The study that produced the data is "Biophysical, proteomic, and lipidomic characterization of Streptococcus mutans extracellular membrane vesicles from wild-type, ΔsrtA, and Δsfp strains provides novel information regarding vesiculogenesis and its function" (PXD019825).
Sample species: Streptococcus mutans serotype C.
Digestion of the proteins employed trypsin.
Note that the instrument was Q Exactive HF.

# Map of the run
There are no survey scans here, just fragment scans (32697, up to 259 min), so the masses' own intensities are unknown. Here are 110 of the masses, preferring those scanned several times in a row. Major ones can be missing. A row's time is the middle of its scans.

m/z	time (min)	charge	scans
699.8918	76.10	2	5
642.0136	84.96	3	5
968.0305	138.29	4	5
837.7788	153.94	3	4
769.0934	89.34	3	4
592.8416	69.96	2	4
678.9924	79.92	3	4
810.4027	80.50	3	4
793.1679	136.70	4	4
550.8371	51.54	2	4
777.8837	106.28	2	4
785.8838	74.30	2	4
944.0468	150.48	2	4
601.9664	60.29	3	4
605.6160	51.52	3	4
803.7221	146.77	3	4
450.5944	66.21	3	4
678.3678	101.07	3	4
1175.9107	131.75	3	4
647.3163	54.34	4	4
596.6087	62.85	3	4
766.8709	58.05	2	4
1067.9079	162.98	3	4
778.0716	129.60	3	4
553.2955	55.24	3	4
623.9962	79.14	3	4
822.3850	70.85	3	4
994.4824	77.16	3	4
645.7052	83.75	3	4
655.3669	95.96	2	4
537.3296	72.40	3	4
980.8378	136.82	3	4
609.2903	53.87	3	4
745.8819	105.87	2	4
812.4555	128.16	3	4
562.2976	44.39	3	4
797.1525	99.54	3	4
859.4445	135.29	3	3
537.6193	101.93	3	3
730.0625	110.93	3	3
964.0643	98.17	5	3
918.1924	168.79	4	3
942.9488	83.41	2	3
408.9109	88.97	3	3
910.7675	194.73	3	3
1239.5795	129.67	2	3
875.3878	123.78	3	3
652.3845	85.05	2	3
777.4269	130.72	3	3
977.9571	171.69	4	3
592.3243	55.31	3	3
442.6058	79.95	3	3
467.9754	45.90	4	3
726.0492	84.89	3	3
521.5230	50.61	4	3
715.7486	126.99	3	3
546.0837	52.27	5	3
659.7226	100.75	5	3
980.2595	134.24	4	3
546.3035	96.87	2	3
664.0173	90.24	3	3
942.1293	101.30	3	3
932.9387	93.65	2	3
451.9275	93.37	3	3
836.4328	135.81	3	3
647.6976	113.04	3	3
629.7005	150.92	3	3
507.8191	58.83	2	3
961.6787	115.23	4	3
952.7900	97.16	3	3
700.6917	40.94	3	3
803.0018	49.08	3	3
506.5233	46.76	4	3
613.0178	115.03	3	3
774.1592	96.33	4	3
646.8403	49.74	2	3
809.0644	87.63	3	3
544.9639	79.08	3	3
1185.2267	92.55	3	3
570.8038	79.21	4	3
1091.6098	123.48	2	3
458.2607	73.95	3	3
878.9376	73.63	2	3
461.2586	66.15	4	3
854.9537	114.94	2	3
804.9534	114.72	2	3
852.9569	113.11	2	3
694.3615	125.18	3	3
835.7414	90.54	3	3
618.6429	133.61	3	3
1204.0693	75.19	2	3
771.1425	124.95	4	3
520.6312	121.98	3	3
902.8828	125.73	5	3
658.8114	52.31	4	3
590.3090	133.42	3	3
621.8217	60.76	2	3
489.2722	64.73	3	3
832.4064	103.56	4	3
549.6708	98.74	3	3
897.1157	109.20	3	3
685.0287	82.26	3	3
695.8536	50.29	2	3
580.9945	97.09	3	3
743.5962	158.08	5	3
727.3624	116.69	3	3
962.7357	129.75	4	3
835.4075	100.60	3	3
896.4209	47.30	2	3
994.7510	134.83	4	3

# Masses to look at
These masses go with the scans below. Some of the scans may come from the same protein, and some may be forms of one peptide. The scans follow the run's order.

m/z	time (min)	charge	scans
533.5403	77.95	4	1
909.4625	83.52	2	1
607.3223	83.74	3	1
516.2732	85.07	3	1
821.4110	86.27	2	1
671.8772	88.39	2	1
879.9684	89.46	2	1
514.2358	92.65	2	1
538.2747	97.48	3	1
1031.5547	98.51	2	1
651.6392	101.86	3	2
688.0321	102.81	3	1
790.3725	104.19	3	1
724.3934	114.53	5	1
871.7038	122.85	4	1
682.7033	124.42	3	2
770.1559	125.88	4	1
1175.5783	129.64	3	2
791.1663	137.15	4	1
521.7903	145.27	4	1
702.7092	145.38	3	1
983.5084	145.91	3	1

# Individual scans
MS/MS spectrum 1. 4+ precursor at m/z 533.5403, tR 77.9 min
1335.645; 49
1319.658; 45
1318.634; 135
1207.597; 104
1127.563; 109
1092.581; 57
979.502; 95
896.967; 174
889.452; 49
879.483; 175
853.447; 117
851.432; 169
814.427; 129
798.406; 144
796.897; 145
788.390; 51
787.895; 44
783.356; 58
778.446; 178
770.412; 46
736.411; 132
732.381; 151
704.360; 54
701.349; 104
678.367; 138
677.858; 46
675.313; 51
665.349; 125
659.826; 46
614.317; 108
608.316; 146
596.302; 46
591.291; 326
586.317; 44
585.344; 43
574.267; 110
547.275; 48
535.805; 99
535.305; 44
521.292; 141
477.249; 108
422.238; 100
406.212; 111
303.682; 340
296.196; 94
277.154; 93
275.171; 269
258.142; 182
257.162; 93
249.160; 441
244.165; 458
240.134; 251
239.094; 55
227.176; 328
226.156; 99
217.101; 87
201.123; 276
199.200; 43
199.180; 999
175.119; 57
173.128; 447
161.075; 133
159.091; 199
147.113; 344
Labelled peaks: none
Best match: no reliable match

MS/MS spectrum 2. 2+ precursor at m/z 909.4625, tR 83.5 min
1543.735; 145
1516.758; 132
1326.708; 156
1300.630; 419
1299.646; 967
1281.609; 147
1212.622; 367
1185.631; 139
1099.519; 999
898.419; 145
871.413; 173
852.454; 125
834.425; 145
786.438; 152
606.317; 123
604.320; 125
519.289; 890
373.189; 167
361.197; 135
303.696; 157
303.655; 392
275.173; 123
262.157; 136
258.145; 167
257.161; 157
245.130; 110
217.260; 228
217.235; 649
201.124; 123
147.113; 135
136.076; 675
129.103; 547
Labelled peaks: y1 +K (147.113); y2 +Q (275.173); y4 +PF (519.289); y5 +S (606.317); y7 +DL (834.425); b7 (871.413); b9 +LD (1099.519); b10 +L (1212.622); b11 +S (1299.646); b13 +PF (1543.735); y1-H2O (129.103); y2-H2O (257.161); y2-NH3 (258.145); b11-H2O (1281.609); internal-LS (201.124)
Best match: DRLVEEELDLSPFQK
P(correct): 90%
Other contenders: none

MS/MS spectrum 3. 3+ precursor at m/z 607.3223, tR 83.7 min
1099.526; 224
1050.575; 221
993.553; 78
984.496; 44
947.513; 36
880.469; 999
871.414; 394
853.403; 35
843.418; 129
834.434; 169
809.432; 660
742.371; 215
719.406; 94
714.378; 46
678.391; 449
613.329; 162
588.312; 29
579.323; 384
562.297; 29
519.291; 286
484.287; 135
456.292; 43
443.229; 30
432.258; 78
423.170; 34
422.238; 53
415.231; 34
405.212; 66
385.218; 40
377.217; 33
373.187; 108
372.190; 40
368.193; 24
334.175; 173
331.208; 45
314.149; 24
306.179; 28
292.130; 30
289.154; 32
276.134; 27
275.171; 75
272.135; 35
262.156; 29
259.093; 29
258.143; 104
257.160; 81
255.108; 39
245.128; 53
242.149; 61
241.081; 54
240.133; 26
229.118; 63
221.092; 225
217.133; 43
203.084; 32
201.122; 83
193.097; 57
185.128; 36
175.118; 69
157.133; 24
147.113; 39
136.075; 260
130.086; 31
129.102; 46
Labelled peaks: y1 +K (147.113); y2 +Q (275.171); y3 +F (422.238); y4 +P (519.291); y6 +LS (719.406); y7 +D (834.434); y8 +L (947.513); b2 +DR (272.135); b3 +L (385.218); b4 +V (484.287); b5 +E (613.329); b6 +E (742.371); b7 +E (871.414); b8 +L (984.496); b9 +D (1099.526); y1-H2O (129.102); y1-NH3 (130.086); y2-H2O (257.160); y2-NH3 (258.143); y3-NH3 (405.212); y5-H2O (588.312); b2-NH3 (255.108); b3-NH3 (368.193); b7-H2O (853.403); a4 (456.292); a6 (714.378); a7 (843.418); internal-PFQ (373.187)
Best match: DRLVEEELDLSPFQK with an M+2 precursor
P(correct): 90%
Other contenders: none

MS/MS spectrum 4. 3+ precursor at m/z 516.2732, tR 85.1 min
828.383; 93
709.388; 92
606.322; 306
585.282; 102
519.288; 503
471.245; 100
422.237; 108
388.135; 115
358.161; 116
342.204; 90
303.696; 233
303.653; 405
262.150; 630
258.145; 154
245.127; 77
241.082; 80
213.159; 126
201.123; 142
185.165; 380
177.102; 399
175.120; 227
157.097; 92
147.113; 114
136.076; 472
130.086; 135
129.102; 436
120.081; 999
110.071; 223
Compared with scan 2, the neutral mass is about 271.11 Da lighter. Shared peaks include scan 2's y1, y4 and y5.
Labelled peaks: y1 +K (147.113); y3 +FQ (422.237); y4 +P (519.288); y5 +S (606.322); b2 +LV (213.159); b3 +E (342.204); b4 +E (471.245); b7 +ELD (828.383); y1-H2O (129.102); y1-NH3 (130.086); y2-NH3 (258.145); a2 (185.165); internal-LS (201.123); internal-PF (245.127); internal-VEE (358.161); internal-EEE (388.135); imm(F) (120.081)
Best match: LVEEELDLSPFQK
P(correct): 99%
Other contenders: none

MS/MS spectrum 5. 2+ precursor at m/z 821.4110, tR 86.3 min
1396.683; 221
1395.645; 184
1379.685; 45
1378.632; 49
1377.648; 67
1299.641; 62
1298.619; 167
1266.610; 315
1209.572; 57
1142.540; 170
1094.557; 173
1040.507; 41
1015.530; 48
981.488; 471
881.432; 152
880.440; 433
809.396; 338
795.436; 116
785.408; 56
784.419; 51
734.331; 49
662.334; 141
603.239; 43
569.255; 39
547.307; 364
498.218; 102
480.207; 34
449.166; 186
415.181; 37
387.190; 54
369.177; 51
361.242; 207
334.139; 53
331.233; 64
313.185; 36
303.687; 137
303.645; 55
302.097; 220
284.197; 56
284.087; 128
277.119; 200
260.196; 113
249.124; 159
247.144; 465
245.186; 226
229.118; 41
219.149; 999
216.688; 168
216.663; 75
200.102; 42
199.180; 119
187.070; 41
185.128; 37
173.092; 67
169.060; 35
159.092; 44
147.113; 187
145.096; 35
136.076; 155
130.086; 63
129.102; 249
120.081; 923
Labelled peaks: y1 +K (147.113); y2 +L (260.196); y3 +T (361.242); y5 +GE (547.307); y6 +D (662.334); y7 +F (809.396); y8 +A (880.440); y9 +T (981.488); y10 +L (1094.557); y12 +GD (1266.610); y13 +E (1395.645); b2 +VF (247.144); y1-H2O (129.102); y1-NH3 (130.086); y13-H2O (1377.648); y13-NH3 (1378.632); a2 (219.149); internal-TA-CO (145.096); internal-EG-H2O (169.060); internal-TA (173.092); internal-EG (187.070); internal-DL (229.118); internal-FE-CO (249.124); internal-FE (277.119); internal-EGD-H2O (284.087); internal-EGD (302.097); internal-FEG (334.139); internal-EGDL (415.181); internal-FEGD (449.166); imm(F) (120.081)
Best match: VFEGDLTAFDGETLK
P(correct): 90%
Other contenders: none

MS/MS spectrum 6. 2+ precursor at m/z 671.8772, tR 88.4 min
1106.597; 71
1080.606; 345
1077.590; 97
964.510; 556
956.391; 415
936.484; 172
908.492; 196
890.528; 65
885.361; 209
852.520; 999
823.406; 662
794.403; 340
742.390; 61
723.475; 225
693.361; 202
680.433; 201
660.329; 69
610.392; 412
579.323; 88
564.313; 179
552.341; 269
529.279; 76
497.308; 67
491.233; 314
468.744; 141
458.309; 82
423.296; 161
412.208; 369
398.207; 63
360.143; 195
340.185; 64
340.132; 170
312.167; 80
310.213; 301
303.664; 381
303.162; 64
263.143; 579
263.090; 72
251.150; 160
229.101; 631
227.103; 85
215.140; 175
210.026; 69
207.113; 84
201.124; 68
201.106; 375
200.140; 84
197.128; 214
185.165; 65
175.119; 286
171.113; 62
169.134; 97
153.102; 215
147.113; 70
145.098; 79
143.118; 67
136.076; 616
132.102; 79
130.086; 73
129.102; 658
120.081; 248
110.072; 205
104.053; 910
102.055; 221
Labelled peaks: y1 +L (132.102); y2 +M (263.143); y4 +PM (491.233); b5 (497.308); b6 +I (610.392); b7 +L (723.475); b8 +E (852.520); b10 +PM (1080.606); a2 (145.098); internal-PVI (310.213); internal-LEP (340.185); internal-PMM (360.143); internal-PVIL (423.296); internal-PVILE (552.341); imm(E) (102.055); imm(M) (104.053)
Best match: TAKPVILEPMML
P(correct): 99%
Other contenders: none

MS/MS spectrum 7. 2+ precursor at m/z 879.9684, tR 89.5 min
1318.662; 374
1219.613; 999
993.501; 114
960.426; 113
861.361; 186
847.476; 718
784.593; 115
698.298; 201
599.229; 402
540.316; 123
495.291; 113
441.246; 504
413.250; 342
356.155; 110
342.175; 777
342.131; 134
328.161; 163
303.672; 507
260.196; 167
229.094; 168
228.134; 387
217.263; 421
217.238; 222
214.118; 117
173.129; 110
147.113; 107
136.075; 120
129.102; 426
Labelled peaks: y1 +K (147.113); y2 +I (260.196); y1-H2O (129.102)
Best match: KANC(cam)WEVVRIGADIK
P(correct): 55%
Other contenders: none

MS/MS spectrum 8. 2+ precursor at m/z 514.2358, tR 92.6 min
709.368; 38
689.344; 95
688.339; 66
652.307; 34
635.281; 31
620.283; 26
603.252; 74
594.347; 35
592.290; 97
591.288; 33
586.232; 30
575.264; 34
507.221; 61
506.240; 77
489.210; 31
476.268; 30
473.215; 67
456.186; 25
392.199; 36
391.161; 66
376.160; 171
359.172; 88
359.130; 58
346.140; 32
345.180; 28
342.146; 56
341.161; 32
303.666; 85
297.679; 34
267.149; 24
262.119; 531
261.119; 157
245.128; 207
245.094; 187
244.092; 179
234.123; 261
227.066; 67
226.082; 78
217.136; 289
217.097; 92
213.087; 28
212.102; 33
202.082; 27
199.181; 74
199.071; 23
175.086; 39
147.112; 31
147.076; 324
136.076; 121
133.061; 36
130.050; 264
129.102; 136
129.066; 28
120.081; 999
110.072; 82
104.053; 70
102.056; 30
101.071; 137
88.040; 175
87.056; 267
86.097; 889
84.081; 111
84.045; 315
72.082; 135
Labelled peaks: y1 +Q (147.076); y2 +N (261.119); y5 +PFF (652.307); b2 +NF (262.119); b3 +N (376.160); b4 +P (473.215); b5 +F (620.283); y1-H2O (129.066); y1-NH3 (130.050); y2-NH3 (244.092); y3-NH3 (391.161); y5-NH3 (635.281); b2-NH3 (245.094); b3-NH3 (359.130); b4-NH3 (456.186); b5-NH3 (603.252); a1 (87.056); a2 (234.123); a5 (592.290); internal-NP (212.102); internal-PF (245.128); internal-FNP (359.172); internal-PFF (392.199); internal-FNPF (506.240); imm(Q-NH3) (84.045); imm(Q) (101.071); imm(F) (120.081)
Best match: NFNPFFNQ
P(correct): 99%
Other contenders: none

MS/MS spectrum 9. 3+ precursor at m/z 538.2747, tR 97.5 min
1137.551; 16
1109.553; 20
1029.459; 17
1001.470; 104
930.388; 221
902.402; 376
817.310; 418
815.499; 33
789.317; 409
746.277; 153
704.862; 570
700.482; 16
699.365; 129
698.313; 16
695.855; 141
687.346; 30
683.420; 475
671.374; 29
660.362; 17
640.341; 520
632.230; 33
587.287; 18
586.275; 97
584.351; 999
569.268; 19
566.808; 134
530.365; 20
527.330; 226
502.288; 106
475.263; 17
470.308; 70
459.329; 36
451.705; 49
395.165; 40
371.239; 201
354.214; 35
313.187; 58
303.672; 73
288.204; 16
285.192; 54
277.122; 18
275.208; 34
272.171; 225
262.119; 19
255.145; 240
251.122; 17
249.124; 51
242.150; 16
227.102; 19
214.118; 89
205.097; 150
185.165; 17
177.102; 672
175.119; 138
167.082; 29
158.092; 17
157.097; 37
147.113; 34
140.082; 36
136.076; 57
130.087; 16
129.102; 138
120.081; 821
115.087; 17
Labelled peaks: y1 +R (175.119); y2 +P (272.171); y3 +V (371.239); y4 +V (470.308); y5 +G (527.330); y6 +G (584.351); y7 +V (683.420); y11++ (566.808); y12++ +F (640.341); y13++ +E (704.862); b2 +GF (205.097); b5 +EFE(na) (632.230); b6 +N (746.277); b7 +A (817.310); b8 +I (930.388); b9 +V (1029.459); y1-NH3 (158.092); y2-NH3 (255.145); y3-NH3 (354.214); y13-H2O++ (695.855); a2 (177.102); a7 (789.317); a8 (902.402); a9 (1001.470); internal-VG-CO (129.102); internal-VG (157.097); internal-VGG (214.118); internal-VGGV (313.187); imm(F) (120.081)
Best match: GFEFENAIVGGVVPR and a sodium ion in place of a proton (+21.982 Da), position not fixed by the fragments
P(correct): 90%
Other contenders: none

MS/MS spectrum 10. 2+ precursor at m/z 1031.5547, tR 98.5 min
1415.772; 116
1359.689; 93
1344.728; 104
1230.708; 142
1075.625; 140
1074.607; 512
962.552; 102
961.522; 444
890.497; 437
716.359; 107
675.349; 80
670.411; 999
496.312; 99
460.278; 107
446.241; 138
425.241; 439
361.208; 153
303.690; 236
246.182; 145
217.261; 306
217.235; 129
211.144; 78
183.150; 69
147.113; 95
Labelled peaks: y1 +K (147.113); y2 +V (246.182); y3 +D (361.208); y4 +V (460.278); y6 +PI (670.411); y8 +GY (890.497); y9 +A (961.522); y10 +L (1074.607); y12 +GV (1230.708); y13 +N (1344.728); y14 +A (1415.772); internal-PI-CO (183.150); internal-PI (211.144); internal-PIVD (425.241)
Best match: GLIESM(ox)ANGVLAGYPIVDVK
P(correct): 90%
Other contenders: none

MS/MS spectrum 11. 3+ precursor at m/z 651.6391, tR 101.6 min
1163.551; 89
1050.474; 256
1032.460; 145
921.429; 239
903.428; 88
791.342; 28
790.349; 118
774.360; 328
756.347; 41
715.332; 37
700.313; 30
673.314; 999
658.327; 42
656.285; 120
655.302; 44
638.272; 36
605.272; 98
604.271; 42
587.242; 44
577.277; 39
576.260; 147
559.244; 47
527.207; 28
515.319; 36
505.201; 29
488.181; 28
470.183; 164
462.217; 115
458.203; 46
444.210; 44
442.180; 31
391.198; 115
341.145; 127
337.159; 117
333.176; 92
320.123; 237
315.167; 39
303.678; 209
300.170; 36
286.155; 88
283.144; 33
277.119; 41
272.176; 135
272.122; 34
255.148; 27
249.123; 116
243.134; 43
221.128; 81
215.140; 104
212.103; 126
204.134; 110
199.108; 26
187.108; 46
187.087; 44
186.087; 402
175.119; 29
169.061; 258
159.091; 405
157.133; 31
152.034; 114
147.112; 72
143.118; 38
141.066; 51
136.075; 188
Labelled peaks: y1 +K (147.112); y2 +G (204.134); y3 +E (333.176); y4 +E (462.217); y5 +N (576.260); y6 +P (673.314); y6++ (337.159); y7 +T (774.360); y8 +F (921.429); y9 +E (1050.474); y10 +I (1163.551); b2 +GQ (186.087); b5 +FGD (505.201); b6 +V (604.271); b7 +W (790.349); b8 +I (903.428); y2-NH3 (187.108); y3-H2O (315.167); y4-H2O (444.210); y6-H2O (655.302); y6-NH3 (656.285); y7-H2O (756.347); b2-NH3 (169.061); b5-NH3 (488.181); b6-NH3 (587.242); internal-TP (199.108); internal-PN (212.103); internal-IE-CO (215.140); internal-FT-CO (221.128); internal-IE (243.134); internal-FT (249.123); internal-GDV (272.122); internal-WI-CO (272.176); internal-EF (277.119); internal-VW (286.155); internal-WI (300.170); internal-FGD (320.123); internal-PNE (341.145); internal-GDVW (458.203); internal-PNEE (470.183); internal-PNEEG (527.207); imm(W) (159.091)
Best match: GQFGDVWIEFTPNEEGK
P(correct): 99%
Other contenders: none

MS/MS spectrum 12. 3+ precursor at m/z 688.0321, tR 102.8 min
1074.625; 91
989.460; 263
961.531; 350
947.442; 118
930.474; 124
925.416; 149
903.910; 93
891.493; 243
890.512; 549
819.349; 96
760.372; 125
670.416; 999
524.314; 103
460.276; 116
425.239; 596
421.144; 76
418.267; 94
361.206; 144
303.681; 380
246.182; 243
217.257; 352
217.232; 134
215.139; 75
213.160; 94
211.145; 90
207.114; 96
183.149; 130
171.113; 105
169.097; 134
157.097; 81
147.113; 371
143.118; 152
Same neutral mass as scan 10, at another charge, but 4 min later. The peaks in common include scan 10's y1, y2, y3, y4, y6, y8, y9 and y10.
Labelled peaks: y1 +K (147.113); y2 +V (246.182); y3 +D (361.206); y4 +V (460.276); y6 +PI (670.416); y8 +GY (890.512); y9 +A (961.531); y10 +L (1074.625); b2 +GL (171.113); a2 (143.118); internal-GV (157.097); internal-PI-CO (183.149); internal-PI (211.145); internal-VL (213.160); internal-PIVD (425.239)
Best match: GLIESM(ox)ANGVLAGYPIVDVK
P(correct): 90%
Other contenders: none

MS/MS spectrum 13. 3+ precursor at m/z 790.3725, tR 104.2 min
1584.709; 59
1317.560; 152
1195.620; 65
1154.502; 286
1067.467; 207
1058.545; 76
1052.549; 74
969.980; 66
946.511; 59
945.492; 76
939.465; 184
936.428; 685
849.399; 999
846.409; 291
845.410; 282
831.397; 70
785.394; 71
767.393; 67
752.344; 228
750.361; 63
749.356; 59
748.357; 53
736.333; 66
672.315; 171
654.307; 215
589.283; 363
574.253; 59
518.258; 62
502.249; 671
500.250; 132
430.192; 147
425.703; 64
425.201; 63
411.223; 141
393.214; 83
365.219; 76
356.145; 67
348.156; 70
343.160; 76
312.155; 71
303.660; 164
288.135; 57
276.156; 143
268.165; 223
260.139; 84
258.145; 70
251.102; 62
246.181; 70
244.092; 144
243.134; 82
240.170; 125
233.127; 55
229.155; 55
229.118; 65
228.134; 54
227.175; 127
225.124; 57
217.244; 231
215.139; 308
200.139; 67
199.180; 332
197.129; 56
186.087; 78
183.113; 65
Labelled peaks: y2 +EK (276.156); y4 +PE (502.249); y5 +S (589.283); y6 +Y (752.344); y7 +P (849.399); y7++ (425.201); y8 +S (936.428); y9 +M (1067.467); y10 +S (1154.502); y11 +Y (1317.560); y14 +PGI (1584.709); b2 +EI (243.134); b6 (672.315); b7 +L (785.394); b9 +PG (939.465); b10 +I (1052.549); y2-H2O (258.145); y7-H2O (831.397); b2-H2O (225.124); b3-H2O (312.155); b4-H2O (411.223); b6-H2O (654.307); b7-H2O (767.393); a2 (215.139); internal-VQ-CO (200.139); internal-VQ (228.134); internal-DL (229.118); internal-QD (244.092); internal-YS (251.102); internal-LPG (268.165); internal-VQD (343.160); internal-SPY (348.156); internal-PEE (356.145); internal-SVQD (430.192); internal-PGIYS (518.258); internal-PYSPE (574.253); y7++ isotope (425.703)
Best match: EISVQDLPGIYSMSPYSPEEK
P(correct): 90%
Other contenders: none

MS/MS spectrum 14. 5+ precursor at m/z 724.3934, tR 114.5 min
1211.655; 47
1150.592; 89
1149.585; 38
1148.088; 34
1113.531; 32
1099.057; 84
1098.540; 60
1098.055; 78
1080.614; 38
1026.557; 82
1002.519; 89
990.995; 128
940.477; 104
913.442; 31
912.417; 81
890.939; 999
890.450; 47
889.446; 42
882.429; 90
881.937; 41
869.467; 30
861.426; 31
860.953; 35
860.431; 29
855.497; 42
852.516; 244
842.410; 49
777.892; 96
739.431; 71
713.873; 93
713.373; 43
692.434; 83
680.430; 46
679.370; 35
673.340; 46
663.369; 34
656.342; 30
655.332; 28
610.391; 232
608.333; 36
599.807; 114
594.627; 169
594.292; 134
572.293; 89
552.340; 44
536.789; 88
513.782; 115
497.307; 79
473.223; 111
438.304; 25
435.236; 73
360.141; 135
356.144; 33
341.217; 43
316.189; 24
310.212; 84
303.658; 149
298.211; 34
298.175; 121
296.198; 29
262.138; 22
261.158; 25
Compared with scan 6, the neutral mass is about 2275.19 Da heavier. The peaks in common include scan 6's b5, b6, b8 and b10.
Labelled peaks: y6 (739.431); y9 +VMG (1026.557); y9++ (513.782); y11++ +GD (599.807); y12++ +L (656.342); y13++ +N (713.373); y14++ +E (777.892); y15++ +E (842.410); y16++ +P (890.939); y16+++ (594.292); y17++ +V (940.477); y18++ +T (990.995); y20++ +TI (1098.055); y24+++ (890.450); b5 (497.307); b6 +I (610.391); b8 +LE (852.516); b10 +PM (1080.614); b11 +M (1211.655); y16-H2O++ (881.937); y16-NH3++ (882.429); internal-TVP (298.175); internal-PVI (310.212); internal-PEE (356.144); internal-PMM (360.141); internal-KPVI (438.304); internal-PMML (473.223); internal-PVILE (552.340); internal-PMMLV (572.293); internal-PMMLVT (673.340); y16+++ isotope (594.627)
Best match: TAKPVILEPMMLVTITVPEENLGDVMGHVTARR
P(correct): 99%
Other contenders: none

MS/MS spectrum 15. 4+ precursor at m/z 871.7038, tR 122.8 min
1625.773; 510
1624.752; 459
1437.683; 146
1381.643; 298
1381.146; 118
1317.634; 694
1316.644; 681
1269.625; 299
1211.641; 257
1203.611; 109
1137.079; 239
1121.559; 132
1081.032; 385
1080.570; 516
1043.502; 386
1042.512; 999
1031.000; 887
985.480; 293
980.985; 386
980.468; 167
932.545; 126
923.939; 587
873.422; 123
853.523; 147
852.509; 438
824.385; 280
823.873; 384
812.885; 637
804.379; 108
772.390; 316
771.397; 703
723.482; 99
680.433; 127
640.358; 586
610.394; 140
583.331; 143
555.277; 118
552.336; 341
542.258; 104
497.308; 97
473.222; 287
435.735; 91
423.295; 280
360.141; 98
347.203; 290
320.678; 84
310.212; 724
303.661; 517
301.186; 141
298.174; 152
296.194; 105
Labelled peaks: none
Best match: unassigned

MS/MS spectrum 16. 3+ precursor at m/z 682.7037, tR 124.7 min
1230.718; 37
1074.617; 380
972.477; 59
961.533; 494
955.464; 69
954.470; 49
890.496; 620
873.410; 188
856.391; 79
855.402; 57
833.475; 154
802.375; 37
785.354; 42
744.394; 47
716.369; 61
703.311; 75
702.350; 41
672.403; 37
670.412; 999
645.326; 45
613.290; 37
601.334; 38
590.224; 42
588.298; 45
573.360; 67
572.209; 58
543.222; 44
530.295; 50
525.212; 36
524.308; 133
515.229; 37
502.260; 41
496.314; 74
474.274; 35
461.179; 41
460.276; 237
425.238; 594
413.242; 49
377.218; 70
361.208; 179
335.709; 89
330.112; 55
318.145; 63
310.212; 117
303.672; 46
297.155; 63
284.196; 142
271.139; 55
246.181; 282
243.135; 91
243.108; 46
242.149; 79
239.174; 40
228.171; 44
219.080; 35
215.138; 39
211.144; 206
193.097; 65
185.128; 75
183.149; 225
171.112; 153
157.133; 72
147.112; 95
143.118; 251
Compared with scan 12, this peptide measures about 15.99 Da lighter. Recurring here: that scan's y1, y2, y3, y4, y6, y8, y9 and y10.
Labelled peaks: y1 +K (147.112); y2 +V (246.181); y3 +D (361.208); y4 +V (460.276); y5 +I (573.360); y6 +P (670.412); y6++ (335.709); y7 +Y (833.475); y8 +G (890.496); y9 +A (961.533); y10 +L (1074.617); y12 +GV (1230.718); b2 +GL (171.112); b3 +I (284.196); b4 +E (413.242); b7 +SMA (702.350); b9 +NG (873.410); b10 +V (972.477); y2-H2O (228.171); b9-H2O (855.402); b9-NH3 (856.391); b10-H2O (954.470); a2 (143.118); internal-LA-CO (157.133); internal-PI-CO (183.149); internal-LA (185.128); internal-PI (211.144); internal-IE-CO (215.138); internal-SM (219.080); internal-LAG (242.149); internal-ANG (243.108); internal-IE (243.135); internal-NGV (271.139); internal-PIV (310.212); internal-GYP (318.145); internal-PIVD (425.238); internal-PIVDV (524.308)
Best match: GLIESMANGVLAGYPIVDVK
P(correct): 99%
Other contenders: none

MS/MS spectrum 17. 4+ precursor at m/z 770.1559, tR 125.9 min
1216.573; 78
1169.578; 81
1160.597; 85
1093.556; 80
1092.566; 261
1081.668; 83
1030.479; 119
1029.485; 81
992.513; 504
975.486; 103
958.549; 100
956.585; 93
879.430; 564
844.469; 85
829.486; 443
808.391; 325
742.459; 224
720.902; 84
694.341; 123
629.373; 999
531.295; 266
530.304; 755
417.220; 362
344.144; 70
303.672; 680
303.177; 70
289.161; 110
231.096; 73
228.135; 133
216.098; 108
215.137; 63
Labelled peaks: y2 +QR (303.177); y3 +N (417.220); y4 +I (530.304); y5 +V (629.373); y6 +I (742.459); y7 +S (829.486); y8 +E (958.549); y10 +DS (1160.597); b9 (1081.668); b12++ +TEE (720.902); internal-IN (228.135); internal-TE (231.096)
Best match: KEIKDIIQITEEVFTEDSESIVINQR with an M+1 precursor
P(correct): 90%
Other contenders: none

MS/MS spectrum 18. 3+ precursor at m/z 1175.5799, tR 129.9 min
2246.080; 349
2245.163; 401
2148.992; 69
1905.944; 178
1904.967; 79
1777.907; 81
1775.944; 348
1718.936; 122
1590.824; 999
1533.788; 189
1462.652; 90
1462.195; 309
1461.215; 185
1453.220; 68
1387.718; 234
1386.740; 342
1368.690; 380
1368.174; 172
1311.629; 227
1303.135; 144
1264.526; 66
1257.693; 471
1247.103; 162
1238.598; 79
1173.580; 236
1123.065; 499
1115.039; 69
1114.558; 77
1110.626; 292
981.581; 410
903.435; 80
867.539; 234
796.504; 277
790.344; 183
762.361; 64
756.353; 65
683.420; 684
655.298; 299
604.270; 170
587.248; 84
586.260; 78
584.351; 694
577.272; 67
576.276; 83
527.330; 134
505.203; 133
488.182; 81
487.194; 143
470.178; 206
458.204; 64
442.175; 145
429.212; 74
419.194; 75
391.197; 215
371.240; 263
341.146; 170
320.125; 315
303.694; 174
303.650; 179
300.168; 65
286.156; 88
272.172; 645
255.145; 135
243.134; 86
Against scan 11, this peptide measures about 1571.82 Da heavier. The peaks in common include that scan's b5, b6, b7 and b8. Shifted by that mass, divided by the ion's charge: that scan's y1 to 1718.936 (y16 here), y2 to 1775.944 (y17 here), y3 to 1904.967 (y18 here), y6++ to 1123.065 (y21++ here).
Labelled peaks: y2 +PR (272.172); y3 +V (371.240); y5 +GV (527.330); y6 +G (584.351); y7 +V (683.420); y8 +I (796.504); y9 +A (867.539); y10 +N (981.581); y11 +E (1110.626); y12 +F (1257.693); y13 +E (1386.740); y14 +F (1533.788); y15 +G (1590.824); y16 +K (1718.936); y17 +G (1775.944); y18 +E (1904.967); y21++ +PNE (1123.065); y22++ +T (1173.580); y24++ +EF (1311.629); y25++ +I (1368.174); y26++ +W (1461.215); b5 (505.203); b6 +V (604.270); b7 +W (790.344); b8 +I (903.435); y2-NH3 (255.145); y21-NH3++ (1114.558); y23-NH3++ (1238.598); y24-NH3++ (1303.135); b5-H2O (487.194); b5-NH3 (488.182); b6-H2O (586.260); b6-NH3 (587.248); b26-H2O++ (1462.195); a6 (576.276); internal-IE (243.134); internal-VW (286.156); internal-WI (300.168); internal-FGD (320.125); internal-PNE (341.146); internal-FGDV (419.194); internal-WIE (429.212); internal-GDVW (458.204)
Best match: GQFGDVWIEFTPNEEGKGFEFENAIVGGVVPR
P(correct): 99%
Other contenders: none

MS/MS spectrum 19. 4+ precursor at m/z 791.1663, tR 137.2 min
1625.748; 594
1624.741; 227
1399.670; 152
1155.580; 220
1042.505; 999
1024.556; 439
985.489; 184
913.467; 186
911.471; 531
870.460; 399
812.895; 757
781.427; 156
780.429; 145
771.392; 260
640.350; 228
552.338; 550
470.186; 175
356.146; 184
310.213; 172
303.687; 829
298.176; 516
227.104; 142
Labelled peaks: y6 (640.350); y7 +M (771.392); y8 +V (870.460); y9 +D (985.489); y10 +G (1042.505); y11 +L (1155.580); y15++ (812.895); b3 +PVI (310.213); b5 +LE (552.338); b7 +PM (780.429); b8 +M (911.471); b9 +L (1024.556); internal-EP (227.104); internal-TVP (298.176); internal-PEE (356.146); internal-PEEN (470.186)
Best match: PVILEPMMLVTITVPEENLGDVMGHVTAR
P(correct): 90%
Other contenders: none

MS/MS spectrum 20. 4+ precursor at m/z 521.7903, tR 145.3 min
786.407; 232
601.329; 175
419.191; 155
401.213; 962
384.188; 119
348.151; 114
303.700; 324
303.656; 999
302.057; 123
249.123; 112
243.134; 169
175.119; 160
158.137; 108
Labelled peaks: y1 +R (175.119); y3 +PE (401.213); y5 +TV (601.329); y7 +GQ (786.407); b3 +FEA (348.151); b4 +A (419.191); y3-NH3 (384.188); a2 (249.123); internal-IE (243.134)
Best match: FEAAIAQIIEVLGQTVPER
P(correct): 90%
Other contenders: none

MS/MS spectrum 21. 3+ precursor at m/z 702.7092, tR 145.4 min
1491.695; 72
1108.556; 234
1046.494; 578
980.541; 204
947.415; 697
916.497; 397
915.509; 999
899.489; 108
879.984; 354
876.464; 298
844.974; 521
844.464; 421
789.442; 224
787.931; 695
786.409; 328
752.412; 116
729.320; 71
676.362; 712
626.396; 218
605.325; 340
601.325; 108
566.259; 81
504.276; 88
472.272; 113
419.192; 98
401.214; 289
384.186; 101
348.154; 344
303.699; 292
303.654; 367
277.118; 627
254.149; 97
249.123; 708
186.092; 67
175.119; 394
Compared with scan 20, the neutral mass is about 21.97 Da heavier. Recurring here: scan 20's b3, b4, y1, y3, y5 and y7.
Labelled peaks: y1 +R (175.119); y3 +PE (401.214); y5 +TV (601.325); y7 +GQ (786.409); y8 +L (899.489); y13++ (752.412); y14++ +A (787.931); y16++ +AI (879.984); y17++ +A (915.509); b2 +FE (277.118); b3 +A (348.154); b4 +A (419.192); b8 (844.464); b10 +IE(na) (1108.556); y3-NH3 (384.186); y9-H2O (980.541); a2 (249.123)
Best match: FEAAIAQIIEVLGQTVPER, carrying a sodium ion in place of a proton (+21.982 Da) at an undetermined site
P(correct): 90%
Other contenders: none

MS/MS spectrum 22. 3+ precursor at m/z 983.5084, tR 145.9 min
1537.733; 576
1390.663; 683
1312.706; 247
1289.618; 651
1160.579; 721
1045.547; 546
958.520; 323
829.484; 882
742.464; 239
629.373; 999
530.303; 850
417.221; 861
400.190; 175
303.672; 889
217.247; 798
Labelled peaks: y3 +NQR (417.221); y4 +I (530.303); y5 +V (629.373); y6 +I (742.464); y7 +S (829.484); y8 +E (958.520); y9 +S (1045.547); y10 +D (1160.579); y11 +E (1289.618); y12 +T (1390.663); y13 +F (1537.733); b11 (1312.706); y3-NH3 (400.190)
Best match: EIKDIIQITEEVFTEDSESIVINQR
P(correct): 99%
Other contenders: none

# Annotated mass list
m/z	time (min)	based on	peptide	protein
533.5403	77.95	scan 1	not assigned	-
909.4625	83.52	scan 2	DRLVEEELDLSPFQK	feoB
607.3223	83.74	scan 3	DRLVEEELDLSPFQK with an M+2 precursor	feoB
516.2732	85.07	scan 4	LVEEELDLSPFQK	feoB
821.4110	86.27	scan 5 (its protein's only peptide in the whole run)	VFEGDLTAFDGETLK	rimP (rests on one peptide)
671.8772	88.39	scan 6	TAKPVILEPMML	fusA
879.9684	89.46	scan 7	KANC(cam)WEVVRIGADIK (uncertain)	DUF951 domain-containing protein (A0AAX1K1E6), if the peptide is right
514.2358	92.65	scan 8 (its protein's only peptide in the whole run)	NFNPFFNQ	MBL fold metallo-hydrolase (A0AAX1K448) (rests on one peptide)
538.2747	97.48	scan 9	GFEFENAIVGGVVPR plus a sodium ion in place of a proton (+21.982 Da), site not determined	fusA
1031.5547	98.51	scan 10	GLIESM(ox)ANGVLAGYPIVDVK	fusA
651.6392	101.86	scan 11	GQFGDVWIEFTPNEEGK	fusA
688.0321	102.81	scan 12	GLIESM(ox)ANGVLAGYPIVDVK	fusA
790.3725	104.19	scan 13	EISVQDLPGIYSMSPYSPEEK	feoB
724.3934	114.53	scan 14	TAKPVILEPMMLVTITVPEENLGDVMGHVTARR	fusA
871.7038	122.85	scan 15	not assigned	-
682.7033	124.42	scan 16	GLIESMANGVLAGYPIVDVK	fusA
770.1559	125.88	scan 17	KEIKDIIQITEEVFTEDSESIVINQR with an M+1 precursor	feoB
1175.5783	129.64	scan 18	GQFGDVWIEFTPNEEGKGFEFENAIVGGVVPR	fusA
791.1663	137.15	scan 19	PVILEPMMLVTITVPEENLGDVMGHVTAR	fusA
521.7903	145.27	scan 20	FEAAIAQIIEVLGQTVPER	feoB
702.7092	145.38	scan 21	FEAAIAQIIEVLGQTVPER + a sodium ion in place of a proton (+21.982 Da) (site open)	feoB
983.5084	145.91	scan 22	EIKDIIQITEEVFTEDSESIVINQR	feoB

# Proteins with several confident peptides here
- Scans 2, 3, 4, 13, 17, 20, 21 and 22: 6 peptides of Ferrous iron transport protein B (feoB, Q8DVC3). These scans cover residues 48-68, 176-194 and 207-247 of its 716 residues.
- Scans 6, 9, 10, 11, 12, 14, 16, 18 and 19: 7 peptides of Elongation factor G (fusA, Q8DVV4). These scans cover residues 503-534, 543-562 and 594-626 of its 693 residues.